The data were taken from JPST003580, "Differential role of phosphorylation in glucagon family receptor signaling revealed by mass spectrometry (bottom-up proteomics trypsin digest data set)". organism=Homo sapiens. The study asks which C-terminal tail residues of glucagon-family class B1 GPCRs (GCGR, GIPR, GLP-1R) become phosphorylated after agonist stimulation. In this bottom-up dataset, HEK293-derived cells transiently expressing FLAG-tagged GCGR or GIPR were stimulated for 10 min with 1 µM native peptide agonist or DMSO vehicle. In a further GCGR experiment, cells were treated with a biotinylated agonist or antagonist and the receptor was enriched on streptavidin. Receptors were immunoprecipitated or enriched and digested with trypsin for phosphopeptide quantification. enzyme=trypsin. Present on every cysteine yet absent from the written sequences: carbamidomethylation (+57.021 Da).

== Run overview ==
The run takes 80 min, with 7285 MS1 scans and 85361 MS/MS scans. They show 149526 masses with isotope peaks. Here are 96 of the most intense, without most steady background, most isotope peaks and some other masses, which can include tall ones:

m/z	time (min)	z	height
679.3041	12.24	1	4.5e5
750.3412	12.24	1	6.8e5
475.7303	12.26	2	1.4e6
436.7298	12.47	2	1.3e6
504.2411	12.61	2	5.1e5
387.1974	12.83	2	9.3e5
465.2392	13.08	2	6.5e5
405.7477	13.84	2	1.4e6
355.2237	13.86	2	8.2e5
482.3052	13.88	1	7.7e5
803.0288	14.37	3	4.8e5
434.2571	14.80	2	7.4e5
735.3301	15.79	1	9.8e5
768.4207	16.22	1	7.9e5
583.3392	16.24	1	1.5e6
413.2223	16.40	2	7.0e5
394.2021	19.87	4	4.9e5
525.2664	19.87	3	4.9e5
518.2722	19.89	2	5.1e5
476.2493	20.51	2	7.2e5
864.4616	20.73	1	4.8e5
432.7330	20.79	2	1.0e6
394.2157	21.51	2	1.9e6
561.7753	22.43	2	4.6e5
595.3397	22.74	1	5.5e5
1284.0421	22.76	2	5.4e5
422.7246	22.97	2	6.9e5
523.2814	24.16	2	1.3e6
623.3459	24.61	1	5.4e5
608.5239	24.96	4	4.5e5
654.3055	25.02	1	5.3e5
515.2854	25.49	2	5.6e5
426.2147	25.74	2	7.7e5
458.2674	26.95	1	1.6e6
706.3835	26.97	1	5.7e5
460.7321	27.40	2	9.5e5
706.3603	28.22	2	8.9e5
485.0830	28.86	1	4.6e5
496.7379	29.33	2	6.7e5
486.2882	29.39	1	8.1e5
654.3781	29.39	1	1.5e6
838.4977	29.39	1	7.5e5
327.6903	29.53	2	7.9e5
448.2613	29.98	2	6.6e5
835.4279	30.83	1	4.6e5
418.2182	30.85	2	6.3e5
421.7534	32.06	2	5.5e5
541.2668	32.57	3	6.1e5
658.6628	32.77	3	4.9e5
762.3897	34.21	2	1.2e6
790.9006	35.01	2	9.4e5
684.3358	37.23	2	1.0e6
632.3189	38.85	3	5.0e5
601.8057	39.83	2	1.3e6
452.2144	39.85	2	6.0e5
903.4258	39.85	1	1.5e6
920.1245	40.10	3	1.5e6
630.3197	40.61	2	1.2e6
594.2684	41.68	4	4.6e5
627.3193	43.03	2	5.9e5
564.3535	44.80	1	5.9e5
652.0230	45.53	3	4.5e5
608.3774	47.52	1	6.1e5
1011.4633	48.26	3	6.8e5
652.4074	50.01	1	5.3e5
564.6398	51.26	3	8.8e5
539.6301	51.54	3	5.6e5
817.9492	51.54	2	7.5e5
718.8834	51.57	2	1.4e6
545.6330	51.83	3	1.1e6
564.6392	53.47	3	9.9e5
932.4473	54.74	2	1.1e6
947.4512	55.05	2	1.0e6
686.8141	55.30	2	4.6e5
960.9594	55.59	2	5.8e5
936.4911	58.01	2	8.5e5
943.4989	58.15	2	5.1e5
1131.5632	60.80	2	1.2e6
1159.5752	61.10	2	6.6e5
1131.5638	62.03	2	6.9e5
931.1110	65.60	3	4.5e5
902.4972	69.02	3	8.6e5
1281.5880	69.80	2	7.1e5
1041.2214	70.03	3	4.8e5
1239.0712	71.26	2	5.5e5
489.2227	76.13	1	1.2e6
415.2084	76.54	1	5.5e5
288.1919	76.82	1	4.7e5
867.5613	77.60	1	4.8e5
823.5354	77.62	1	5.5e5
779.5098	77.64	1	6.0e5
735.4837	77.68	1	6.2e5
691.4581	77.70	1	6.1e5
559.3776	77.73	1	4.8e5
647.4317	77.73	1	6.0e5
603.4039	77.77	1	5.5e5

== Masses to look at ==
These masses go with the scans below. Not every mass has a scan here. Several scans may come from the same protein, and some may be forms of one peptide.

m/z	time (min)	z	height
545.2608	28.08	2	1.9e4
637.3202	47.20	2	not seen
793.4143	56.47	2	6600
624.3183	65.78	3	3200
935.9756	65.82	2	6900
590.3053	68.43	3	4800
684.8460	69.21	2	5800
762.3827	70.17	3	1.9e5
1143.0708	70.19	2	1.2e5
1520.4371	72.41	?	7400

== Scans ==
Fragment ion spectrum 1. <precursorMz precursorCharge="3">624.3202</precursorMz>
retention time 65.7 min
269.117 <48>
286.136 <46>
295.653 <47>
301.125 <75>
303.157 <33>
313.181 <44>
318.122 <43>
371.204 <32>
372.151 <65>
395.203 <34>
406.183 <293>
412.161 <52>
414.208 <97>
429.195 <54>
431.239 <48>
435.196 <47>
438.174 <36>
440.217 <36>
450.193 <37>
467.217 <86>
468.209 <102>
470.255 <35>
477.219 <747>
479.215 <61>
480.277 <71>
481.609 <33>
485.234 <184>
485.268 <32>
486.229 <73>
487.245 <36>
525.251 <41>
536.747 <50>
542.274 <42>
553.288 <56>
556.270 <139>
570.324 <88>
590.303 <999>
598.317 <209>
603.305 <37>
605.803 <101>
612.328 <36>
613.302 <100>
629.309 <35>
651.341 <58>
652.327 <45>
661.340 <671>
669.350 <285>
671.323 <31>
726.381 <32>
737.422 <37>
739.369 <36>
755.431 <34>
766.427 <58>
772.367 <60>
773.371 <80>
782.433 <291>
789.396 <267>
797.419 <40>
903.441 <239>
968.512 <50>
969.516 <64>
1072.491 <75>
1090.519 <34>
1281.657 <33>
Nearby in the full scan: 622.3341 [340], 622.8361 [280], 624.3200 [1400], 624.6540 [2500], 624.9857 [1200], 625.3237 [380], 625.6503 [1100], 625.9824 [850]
Proposed peptide: LGDQALALWNQALAACR - 0.99
Peak assignments:
269.117 <48> (?)
286.136 <46> (b3)
295.653 <47> (y5++)
301.125 <75> (internal-WN)
303.157 <33> (?)
313.181 <44> (?)
318.122 <43> (y2-NH3)
371.204 <32> (internal-ALW)
372.151 <65> (internal-GDQA)
395.203 <34> (y7++)
406.183 <293> (y3)
412.161 <52> (?)
414.208 <97> (internal-LWN)
429.195 <54> (?)
431.239 <48> (?)
435.196 <47> (?)
438.174 <36> (?)
440.217 <36> (?)
450.193 <37> (?)
467.217 <86> (b5-H2O)
468.209 <102> (b5-NH3)
470.255 <35> (?)
477.219 <747> (y4)
479.215 <61> (?)
480.277 <71> (?)
481.609 <33> (?)
485.234 <184> (b5)
485.268 <32> (?)
486.229 <73> (?)
487.245 <36> (?)
525.251 <41> (?)
536.747 <50> (y9-NH3++)
542.274 <42> (?)
553.288 <56> (?)
556.270 <139> (?)
570.324 <88> (a6)
590.303 <999> (y5)
598.317 <209> (b6)
603.305 <37> (?)
605.803 <101> (?)
612.328 <36> (?)
613.302 <100> (?)
629.309 <35> (?)
651.341 <58> (b7-H2O)
652.327 <45> (b7-NH3)
661.340 <671> (y6)
669.350 <285> (b7)
671.323 <31> (?)
726.381 <32> (?)
737.422 <37> (?)
739.369 <36> (?)
755.431 <34> (?)
766.427 <58> (?)
772.367 <60> (y7-NH3)
773.371 <80> (?)
782.433 <291> (b8)
789.396 <267> (y7)
797.419 <40> (?)
903.441 <239> (y8)
968.512 <50> (b9)
969.516 <64> (?)
1072.491 <75> (y9-NH3)
1090.519 <34> (?)
1281.657 <33> (b12)

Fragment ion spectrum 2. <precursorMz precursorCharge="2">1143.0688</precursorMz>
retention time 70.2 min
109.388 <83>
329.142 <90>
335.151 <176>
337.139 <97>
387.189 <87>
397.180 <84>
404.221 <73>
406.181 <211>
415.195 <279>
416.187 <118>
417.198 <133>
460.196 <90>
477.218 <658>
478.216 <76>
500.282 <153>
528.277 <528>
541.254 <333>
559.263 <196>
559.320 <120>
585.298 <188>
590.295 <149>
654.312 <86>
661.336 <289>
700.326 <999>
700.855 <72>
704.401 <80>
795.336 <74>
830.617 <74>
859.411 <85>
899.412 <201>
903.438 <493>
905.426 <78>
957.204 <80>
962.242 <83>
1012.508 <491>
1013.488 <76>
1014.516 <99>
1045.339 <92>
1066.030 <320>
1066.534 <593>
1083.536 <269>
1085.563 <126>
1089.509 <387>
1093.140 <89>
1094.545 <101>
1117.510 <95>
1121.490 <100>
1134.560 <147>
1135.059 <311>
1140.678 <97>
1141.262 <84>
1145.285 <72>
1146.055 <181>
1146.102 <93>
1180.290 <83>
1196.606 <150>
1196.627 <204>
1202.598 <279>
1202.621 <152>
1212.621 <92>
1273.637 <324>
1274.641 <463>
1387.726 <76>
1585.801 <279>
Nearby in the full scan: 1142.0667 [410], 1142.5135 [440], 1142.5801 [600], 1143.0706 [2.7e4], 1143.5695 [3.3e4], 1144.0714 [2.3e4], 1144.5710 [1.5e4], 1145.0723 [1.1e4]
Against scan 1, this peptide measures about 414.18 Da heavier. The peaks in common include that scan's y3, y4, y5, y6 and y8. Shifted by that mass: that scan's b3 to 700.326 (b7 here), b5 to 899.412 (b9 here), b6 to 1012.508 (b10 here), b7 to 1083.536 (b11 here), b8 to 1196.627 (b12 here).
Proposed peptide: PGPYLGDQALALWNQALAACR - 0.99
Peak assignments:
109.388 <83> (?)
329.142 <90> (?)
335.151 <176> (y2)
337.139 <97> (?)
387.189 <87> (?)
397.180 <84> (b4-H2O)
404.221 <73> (?)
406.181 <211> (y3)
415.195 <279> (b4)
416.187 <118> (?)
417.198 <133> (?)
460.196 <90> (y4-NH3)
477.218 <658> (y4)
478.216 <76> (?)
500.282 <153> (a5)
528.277 <528> (b5)
541.254 <333> (?)
559.263 <196> (?)
559.320 <120> (?)
585.298 <188> (b6)
590.295 <149> (y5)
654.312 <86> (?)
661.336 <289> (y6)
700.326 <999> (b7)
700.855 <72> (?)
704.401 <80> (?)
795.336 <74> (?)
830.617 <74> (?)
859.411 <85> (?)
899.412 <201> (b9)
903.438 <493> (y8)
905.426 <78> (?)
957.204 <80> (?)
962.242 <83> (?)
1012.508 <491> (b10)
1013.488 <76> (?)
1014.516 <99> (?)
1045.339 <92> (?)
1066.030 <320> (y19++)
1066.534 <593> (b11-NH3)
1083.536 <269> (b11)
1085.563 <126> (?)
1089.509 <387> (y9)
1093.140 <89> (?)
1094.545 <101> (y20++)
1117.510 <95> (?)
1121.490 <100> (?)
1134.560 <147> (p-NH3++)
1135.059 <311> (p-NH3++ isotope)
1140.678 <97> (?)
1141.262 <84> (?)
1145.285 <72> (?)
1146.055 <181> (?)
1146.102 <93> (?)
1180.290 <83> (?)
1196.606 <150> (?)
1196.627 <204> (b12)
1202.598 <279> (?)
1202.621 <152> (y10)
1212.621 <92> (?)
1273.637 <324> (y11)
1274.641 <463> (y11 isotope)
1387.726 <76> (?)
1585.801 <279> (y14)

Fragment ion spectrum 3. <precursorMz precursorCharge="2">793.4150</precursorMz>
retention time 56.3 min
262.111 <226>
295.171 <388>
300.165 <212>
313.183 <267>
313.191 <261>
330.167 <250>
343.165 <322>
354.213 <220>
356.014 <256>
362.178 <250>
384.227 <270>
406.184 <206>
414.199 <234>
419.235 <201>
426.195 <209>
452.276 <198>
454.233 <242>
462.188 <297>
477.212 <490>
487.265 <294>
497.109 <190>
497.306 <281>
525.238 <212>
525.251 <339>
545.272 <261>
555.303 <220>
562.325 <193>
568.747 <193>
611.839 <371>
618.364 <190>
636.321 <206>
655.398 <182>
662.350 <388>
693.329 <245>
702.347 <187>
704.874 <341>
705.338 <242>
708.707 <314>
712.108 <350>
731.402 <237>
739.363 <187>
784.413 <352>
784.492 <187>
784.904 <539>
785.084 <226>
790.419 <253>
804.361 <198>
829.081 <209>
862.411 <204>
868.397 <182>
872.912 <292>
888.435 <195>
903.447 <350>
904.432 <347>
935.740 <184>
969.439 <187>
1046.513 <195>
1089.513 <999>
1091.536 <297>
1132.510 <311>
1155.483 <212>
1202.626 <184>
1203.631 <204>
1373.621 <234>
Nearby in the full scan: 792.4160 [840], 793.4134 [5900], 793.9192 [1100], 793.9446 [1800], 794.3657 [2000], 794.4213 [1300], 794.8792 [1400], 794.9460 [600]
Proposed peptide: no peptide assigned

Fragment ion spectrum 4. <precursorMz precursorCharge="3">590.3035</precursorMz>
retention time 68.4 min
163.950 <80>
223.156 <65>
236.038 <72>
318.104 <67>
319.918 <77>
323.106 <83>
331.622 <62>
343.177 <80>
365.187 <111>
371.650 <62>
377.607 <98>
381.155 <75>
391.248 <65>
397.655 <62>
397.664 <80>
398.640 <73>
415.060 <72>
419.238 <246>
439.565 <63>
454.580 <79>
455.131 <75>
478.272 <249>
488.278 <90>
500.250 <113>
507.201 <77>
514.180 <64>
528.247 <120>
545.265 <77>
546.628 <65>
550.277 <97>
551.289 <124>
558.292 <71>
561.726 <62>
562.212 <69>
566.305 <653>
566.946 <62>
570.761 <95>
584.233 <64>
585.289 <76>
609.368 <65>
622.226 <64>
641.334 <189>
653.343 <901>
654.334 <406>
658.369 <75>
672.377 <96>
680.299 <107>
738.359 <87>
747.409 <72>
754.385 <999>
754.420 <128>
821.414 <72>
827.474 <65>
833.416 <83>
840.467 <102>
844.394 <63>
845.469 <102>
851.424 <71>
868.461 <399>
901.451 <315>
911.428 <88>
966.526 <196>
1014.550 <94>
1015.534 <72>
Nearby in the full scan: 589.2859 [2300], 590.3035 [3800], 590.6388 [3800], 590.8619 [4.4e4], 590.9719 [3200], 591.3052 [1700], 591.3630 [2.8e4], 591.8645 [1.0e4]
Proposed peptide: NYIHINLFTSFMLR - 0.99
Peak assignments:
163.950 <80> (?)
223.156 <65> (?)
236.038 <72> (?)
318.104 <67> (?)
319.918 <77> (?)
323.106 <83> (?)
331.622 <62> (?)
343.177 <80> (?)
365.187 <111> (internal-HIN)
371.650 <62> (?)
377.607 <98> (?)
381.155 <75> (?)
391.248 <65> (?)
397.655 <62> (?)
397.664 <80> (?)
398.640 <73> (?)
415.060 <72> (?)
419.238 <246> (y3)
439.565 <63> (?)
454.580 <79> (?)
455.131 <75> (?)
478.272 <249> (internal-IHIN)
488.278 <90> (internal-INLF)
500.250 <113> (?)
507.201 <77> (?)
514.180 <64> (?)
528.247 <120> (b4)
545.265 <77> (?)
546.628 <65> (?)
550.277 <97> (b9-NH3++)
551.289 <124> (?)
558.292 <71> (?)
561.726 <62> (?)
562.212 <69> (?)
566.305 <653> (y4)
566.946 <62> (?)
570.761 <95> (?)
584.233 <64> (?)
585.289 <76> (?)
609.368 <65> (?)
622.226 <64> (?)
641.334 <189> (b5)
653.343 <901> (y5)
654.334 <406> (?)
658.369 <75> (?)
672.377 <96> (?)
680.299 <107> (?)
738.359 <87> (b6-NH3)
747.409 <72> (?)
754.385 <999> (y6)
754.420 <128> (?)
821.414 <72> (?)
827.474 <65> (?)
833.416 <83> (?)
840.467 <102> (a7)
844.394 <63> (?)
845.469 <102> (?)
851.424 <71> (b7-NH3)
868.461 <399> (b7)
901.451 <315> (y7)
911.428 <88> (?)
966.526 <196> (?)
1014.550 <94> (y8)
1015.534 <72> (b8)

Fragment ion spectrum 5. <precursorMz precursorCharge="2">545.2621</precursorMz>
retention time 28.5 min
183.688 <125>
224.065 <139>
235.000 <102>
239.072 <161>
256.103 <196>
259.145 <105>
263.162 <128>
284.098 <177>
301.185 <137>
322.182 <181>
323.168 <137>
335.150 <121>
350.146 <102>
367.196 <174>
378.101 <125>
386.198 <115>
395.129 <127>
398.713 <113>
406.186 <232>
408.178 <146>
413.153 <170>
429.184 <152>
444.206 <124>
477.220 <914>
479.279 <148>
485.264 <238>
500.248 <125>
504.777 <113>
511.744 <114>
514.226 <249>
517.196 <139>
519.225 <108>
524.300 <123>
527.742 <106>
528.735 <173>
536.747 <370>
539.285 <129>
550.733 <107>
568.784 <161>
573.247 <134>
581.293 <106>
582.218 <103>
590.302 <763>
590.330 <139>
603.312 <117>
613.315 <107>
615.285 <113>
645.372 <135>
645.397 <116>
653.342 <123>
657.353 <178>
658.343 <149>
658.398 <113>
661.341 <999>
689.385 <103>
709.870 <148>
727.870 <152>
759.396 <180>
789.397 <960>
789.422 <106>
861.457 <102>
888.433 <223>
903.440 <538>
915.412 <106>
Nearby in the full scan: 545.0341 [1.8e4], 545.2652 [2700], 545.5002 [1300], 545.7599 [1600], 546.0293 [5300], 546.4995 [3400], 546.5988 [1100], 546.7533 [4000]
Against scan 1, the neutral mass is about 781.43 Da lighter. Recurring here: that scan's y3, y4, y5, y6, y7 and y8.
Proposed peptide: WNQALAACR - 0.99
Peak assignments:
183.688 <125> (?)
224.065 <139> (?)
235.000 <102> (?)
239.072 <161> (?)
256.103 <196> (?)
259.145 <105> (?)
263.162 <128> (?)
284.098 <177> (b2-NH3)
301.185 <137> (?)
322.182 <181> (?)
323.168 <137> (?)
335.150 <121> (y2)
350.146 <102> (?)
367.196 <174> (?)
378.101 <125> (?)
386.198 <115> (?)
395.129 <127> (?)
398.713 <113> (?)
406.186 <232> (y3)
408.178 <146> (?)
413.153 <170> (?)
429.184 <152> (b3)
444.206 <124> (?)
477.220 <914> (y4)
479.279 <148> (?)
485.264 <238> (?)
500.248 <125> (?)
504.777 <113> (?)
511.744 <114> (?)
514.226 <249> (?)
517.196 <139> (?)
519.225 <108> (?)
524.300 <123> (?)
527.742 <106> (?)
528.735 <173> (?)
536.747 <370> (p-NH3++)
539.285 <129> (?)
550.733 <107> (?)
568.784 <161> (?)
573.247 <134> (?)
581.293 <106> (?)
582.218 <103> (?)
590.302 <763> (y5)
590.330 <139> (?)
603.312 <117> (?)
613.315 <107> (b5)
615.285 <113> (?)
645.372 <135> (?)
645.397 <116> (?)
653.342 <123> (?)
657.353 <178> (?)
658.343 <149> (?)
658.398 <113> (?)
661.341 <999> (y6)
689.385 <103> (?)
709.870 <148> (?)
727.870 <152> (?)
759.396 <180> (?)
789.397 <960> (y7)
789.422 <106> (?)
861.457 <102> (?)
888.433 <223> (?)
903.440 <538> (y8)
915.412 <106> (b8)

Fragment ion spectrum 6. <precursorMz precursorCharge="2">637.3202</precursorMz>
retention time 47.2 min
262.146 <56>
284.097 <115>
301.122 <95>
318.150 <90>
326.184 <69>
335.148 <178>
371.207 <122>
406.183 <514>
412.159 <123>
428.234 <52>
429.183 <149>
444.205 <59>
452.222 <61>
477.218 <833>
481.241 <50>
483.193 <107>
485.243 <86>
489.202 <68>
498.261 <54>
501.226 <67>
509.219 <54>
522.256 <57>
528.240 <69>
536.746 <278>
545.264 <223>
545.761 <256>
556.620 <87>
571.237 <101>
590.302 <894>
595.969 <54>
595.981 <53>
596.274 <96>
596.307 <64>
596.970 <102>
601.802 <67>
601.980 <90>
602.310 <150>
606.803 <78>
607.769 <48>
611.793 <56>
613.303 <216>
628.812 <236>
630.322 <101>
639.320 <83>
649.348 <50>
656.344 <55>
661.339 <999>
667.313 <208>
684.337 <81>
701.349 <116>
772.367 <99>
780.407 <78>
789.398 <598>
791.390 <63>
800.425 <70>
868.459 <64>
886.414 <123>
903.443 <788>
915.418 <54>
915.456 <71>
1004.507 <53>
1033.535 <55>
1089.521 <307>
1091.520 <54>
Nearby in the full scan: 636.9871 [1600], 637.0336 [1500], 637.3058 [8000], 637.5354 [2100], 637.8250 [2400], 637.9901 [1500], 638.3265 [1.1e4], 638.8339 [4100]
Relative to scan 5, this peptide measures about 184.12 Da heavier. Recurring here: that scan's y2, y3, y4, y5, y6, y7 and y8. Moved by the same mass: scan 5's b3 to 613.303 (b5 here).
Proposed peptide: ALWNQALAACR - 0.99
Peak assignments:
262.146 <56> (?)
284.097 <115> (?)
301.122 <95> (?)
318.150 <90> (?)
326.184 <69> (?)
335.148 <178> (y2)
371.207 <122> (b3)
406.183 <514> (y3)
412.159 <123> (?)
428.234 <52> (?)
429.183 <149> (internal-WNQ)
444.205 <59> (?)
452.222 <61> (y8++)
477.218 <833> (y4)
481.241 <50> (?)
483.193 <107> (?)
485.243 <86> (b4)
489.202 <68> (?)
498.261 <54> (?)
501.226 <67> (?)
509.219 <54> (?)
522.256 <57> (?)
528.240 <69> (?)
536.746 <278> (y9-NH3++)
545.264 <223> (y9++)
545.761 <256> (y9++ isotope)
556.620 <87> (?)
571.237 <101> (?)
590.302 <894> (y5)
595.969 <54> (?)
595.981 <53> (?)
596.274 <96> (b5-NH3)
596.307 <64> (?)
596.970 <102> (?)
601.802 <67> (y10++)
601.980 <90> (?)
602.310 <150> (?)
606.803 <78> (?)
607.769 <48> (?)
611.793 <56> (?)
613.303 <216> (b5)
628.812 <236> (p-NH3++)
630.322 <101> (?)
639.320 <83> (?)
649.348 <50> (?)
656.344 <55> (a6)
661.339 <999> (y6)
667.313 <208> (b6-NH3)
684.337 <81> (b6)
701.349 <116> (?)
772.367 <99> (y7-NH3)
780.407 <78> (b7-NH3)
789.398 <598> (y7)
791.390 <63> (?)
800.425 <70> (?)
868.459 <64> (b8)
886.414 <123> (y8-NH3)
903.443 <788> (y8)
915.418 <54> (?)
915.456 <71> (?)
1004.507 <53> (?)
1033.535 <55> (?)
1089.521 <307> (y9)
1091.520 <54> (?)

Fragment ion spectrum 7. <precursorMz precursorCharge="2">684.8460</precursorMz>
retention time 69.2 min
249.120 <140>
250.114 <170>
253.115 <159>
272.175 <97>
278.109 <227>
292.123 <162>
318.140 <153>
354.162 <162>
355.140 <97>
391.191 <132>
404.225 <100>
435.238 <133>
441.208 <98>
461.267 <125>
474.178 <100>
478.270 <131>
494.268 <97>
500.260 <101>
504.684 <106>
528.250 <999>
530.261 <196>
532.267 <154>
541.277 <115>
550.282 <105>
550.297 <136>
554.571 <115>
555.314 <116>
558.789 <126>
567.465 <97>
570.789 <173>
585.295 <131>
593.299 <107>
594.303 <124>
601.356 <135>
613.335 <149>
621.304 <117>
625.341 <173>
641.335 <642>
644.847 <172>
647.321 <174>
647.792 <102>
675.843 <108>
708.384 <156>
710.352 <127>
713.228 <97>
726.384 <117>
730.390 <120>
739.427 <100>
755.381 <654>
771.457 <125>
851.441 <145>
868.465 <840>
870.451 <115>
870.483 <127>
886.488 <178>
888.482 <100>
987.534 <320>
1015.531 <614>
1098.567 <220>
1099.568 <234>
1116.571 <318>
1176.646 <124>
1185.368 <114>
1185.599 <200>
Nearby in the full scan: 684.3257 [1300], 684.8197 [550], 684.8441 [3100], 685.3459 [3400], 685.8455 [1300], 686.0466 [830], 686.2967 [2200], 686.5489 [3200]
Relative to scan 4, this peptide measures about 400.21 Da lighter. The peaks in common include scan 4's b4, b5, b7 and b8.
Proposed peptide: NYIHINLFTSF - 0.99
Peak assignments:
249.120 <140> (internal-FT)
250.114 <170> (a2)
253.115 <159> (y2)
272.175 <97> (?)
278.109 <227> (b2)
292.123 <162> (?)
318.140 <153> (?)
354.162 <162> (y3)
355.140 <97> (?)
391.191 <132> (b3)
404.225 <100> (?)
435.238 <133> (?)
441.208 <98> (?)
461.267 <125> (?)
474.178 <100> (?)
478.270 <131> (internal-IHIN)
494.268 <97> (?)
500.260 <101> (?)
504.684 <106> (?)
528.250 <999> (b4)
530.261 <196> (?)
532.267 <154> (?)
541.277 <115> (?)
550.282 <105> (b9-NH3++)
550.297 <136> (?)
554.571 <115> (?)
555.314 <116> (?)
558.789 <126> (b9++)
567.465 <97> (?)
570.789 <173> (?)
585.295 <131> (?)
593.299 <107> (b10-H2O++)
594.303 <124> (?)
601.356 <135> (?)
613.335 <149> (a5)
621.304 <117> (?)
625.341 <173> (?)
641.335 <642> (b5)
644.847 <172> (?)
647.321 <174> (?)
647.792 <102> (?)
675.843 <108> (p-H2O++)
708.384 <156> (?)
710.352 <127> (y6-H2O)
713.228 <97> (?)
726.384 <117> (?)
730.390 <120> (?)
739.427 <100> (?)
755.381 <654> (b6)
771.457 <125> (?)
851.441 <145> (b7-NH3)
868.465 <840> (b7)
870.451 <115> (?)
870.483 <127> (?)
886.488 <178> (?)
888.482 <100> (?)
987.534 <320> (a8)
1015.531 <614> (b8)
1098.567 <220> (b9-H2O)
1099.568 <234> (b9-H2O isotope)
1116.571 <318> (b9)
1176.646 <124> (?)
1185.368 <114> (?)
1185.599 <200> (b10-H2O)

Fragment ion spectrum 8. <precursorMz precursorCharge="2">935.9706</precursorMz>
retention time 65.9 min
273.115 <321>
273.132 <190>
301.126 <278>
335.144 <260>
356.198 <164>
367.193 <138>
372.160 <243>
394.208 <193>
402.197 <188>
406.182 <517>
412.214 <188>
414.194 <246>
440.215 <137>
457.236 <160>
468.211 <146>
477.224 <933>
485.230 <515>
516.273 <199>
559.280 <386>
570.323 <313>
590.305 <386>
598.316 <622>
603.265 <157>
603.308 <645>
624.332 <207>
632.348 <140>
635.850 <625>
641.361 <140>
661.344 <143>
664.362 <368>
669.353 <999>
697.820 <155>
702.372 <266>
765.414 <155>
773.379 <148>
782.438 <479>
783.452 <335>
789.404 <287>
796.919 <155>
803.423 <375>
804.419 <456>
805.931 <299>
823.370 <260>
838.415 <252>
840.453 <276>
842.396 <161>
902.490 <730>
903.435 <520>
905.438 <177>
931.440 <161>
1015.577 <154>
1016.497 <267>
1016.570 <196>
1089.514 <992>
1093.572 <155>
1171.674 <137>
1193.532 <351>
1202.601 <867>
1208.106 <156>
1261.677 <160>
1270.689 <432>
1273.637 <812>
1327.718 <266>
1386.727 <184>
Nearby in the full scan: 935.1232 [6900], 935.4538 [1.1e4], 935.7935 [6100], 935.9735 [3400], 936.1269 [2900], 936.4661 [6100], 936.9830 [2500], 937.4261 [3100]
The same neutral mass as scan 1, at another charge and at about the same time. The peaks in common include scan 1's b7, b8, y3, y4, y5, y6, y7 and y8.
Proposed peptide: LGDQALALWNQALAACR - 0.99
Peak assignments:
273.115 <321> (?)
273.132 <190> (internal-WN-CO)
301.126 <278> (internal-WN)
335.144 <260> (y2)
356.198 <164> (?)
367.193 <138> (?)
372.160 <243> (?)
394.208 <193> (?)
402.197 <188> (?)
406.182 <517> (y3)
412.214 <188> (?)
414.194 <246> (b4)
440.215 <137> (?)
457.236 <160> (a5)
468.211 <146> (b5-NH3)
477.224 <933> (y4)
485.230 <515> (b5)
516.273 <199> (?)
559.280 <386> (?)
570.323 <313> (a6)
590.305 <386> (y5)
598.316 <622> (b6)
603.265 <157> (?)
603.308 <645> (?)
624.332 <207> (?)
632.348 <140> (?)
635.850 <625> (?)
641.361 <140> (a7)
661.344 <143> (y6)
664.362 <368> (?)
669.353 <999> (b7)
697.820 <155> (?)
702.372 <266> (?)
765.414 <155> (b8-NH3)
773.379 <148> (?)
782.438 <479> (b8)
783.452 <335> (?)
789.404 <287> (y7)
796.919 <155> (?)
803.423 <375> (?)
804.419 <456> (?)
805.931 <299> (?)
823.370 <260> (?)
838.415 <252> (?)
840.453 <276> (?)
842.396 <161> (y15-NH3++)
902.490 <730> (?)
903.435 <520> (y8)
905.438 <177> (?)
931.440 <161> (?)
1015.577 <154> (?)
1016.497 <267> (?)
1016.570 <196> (?)
1089.514 <992> (y9)
1093.572 <155> (?)
1171.674 <137> (?)
1193.532 <351> (?)
1202.601 <867> (y10)
1208.106 <156> (?)
1261.677 <160> (?)
1270.689 <432> (?)
1273.637 <812> (y11)
1327.718 <266> (?)
1386.727 <184> (y12)

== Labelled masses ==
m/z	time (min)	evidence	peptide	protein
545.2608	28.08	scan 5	WNQALAACR	GIPR
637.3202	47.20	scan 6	ALWNQALAACR	GIPR
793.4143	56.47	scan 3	not assigned	-
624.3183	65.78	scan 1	LGDQALALWNQALAACR	GIPR
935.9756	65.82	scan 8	LGDQALALWNQALAACR	GIPR
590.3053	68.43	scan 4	NYIHINLFTSFMLR	GIPR
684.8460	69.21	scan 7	NYIHINLFTSF	GIPR
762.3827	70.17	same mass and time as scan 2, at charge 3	PGPYLGDQALALWNQALAACR	GIPR
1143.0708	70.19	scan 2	PGPYLGDQALALWNQALAACR	GIPR
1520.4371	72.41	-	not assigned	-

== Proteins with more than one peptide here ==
- Scans 1, 2, 4, 5, 6, 7 and 8: 6 peptides of Gastric inhibitory polypeptide receptor (GIPR, P48546). These scans cover residues 170-183 and 197-217 of its 466 residues.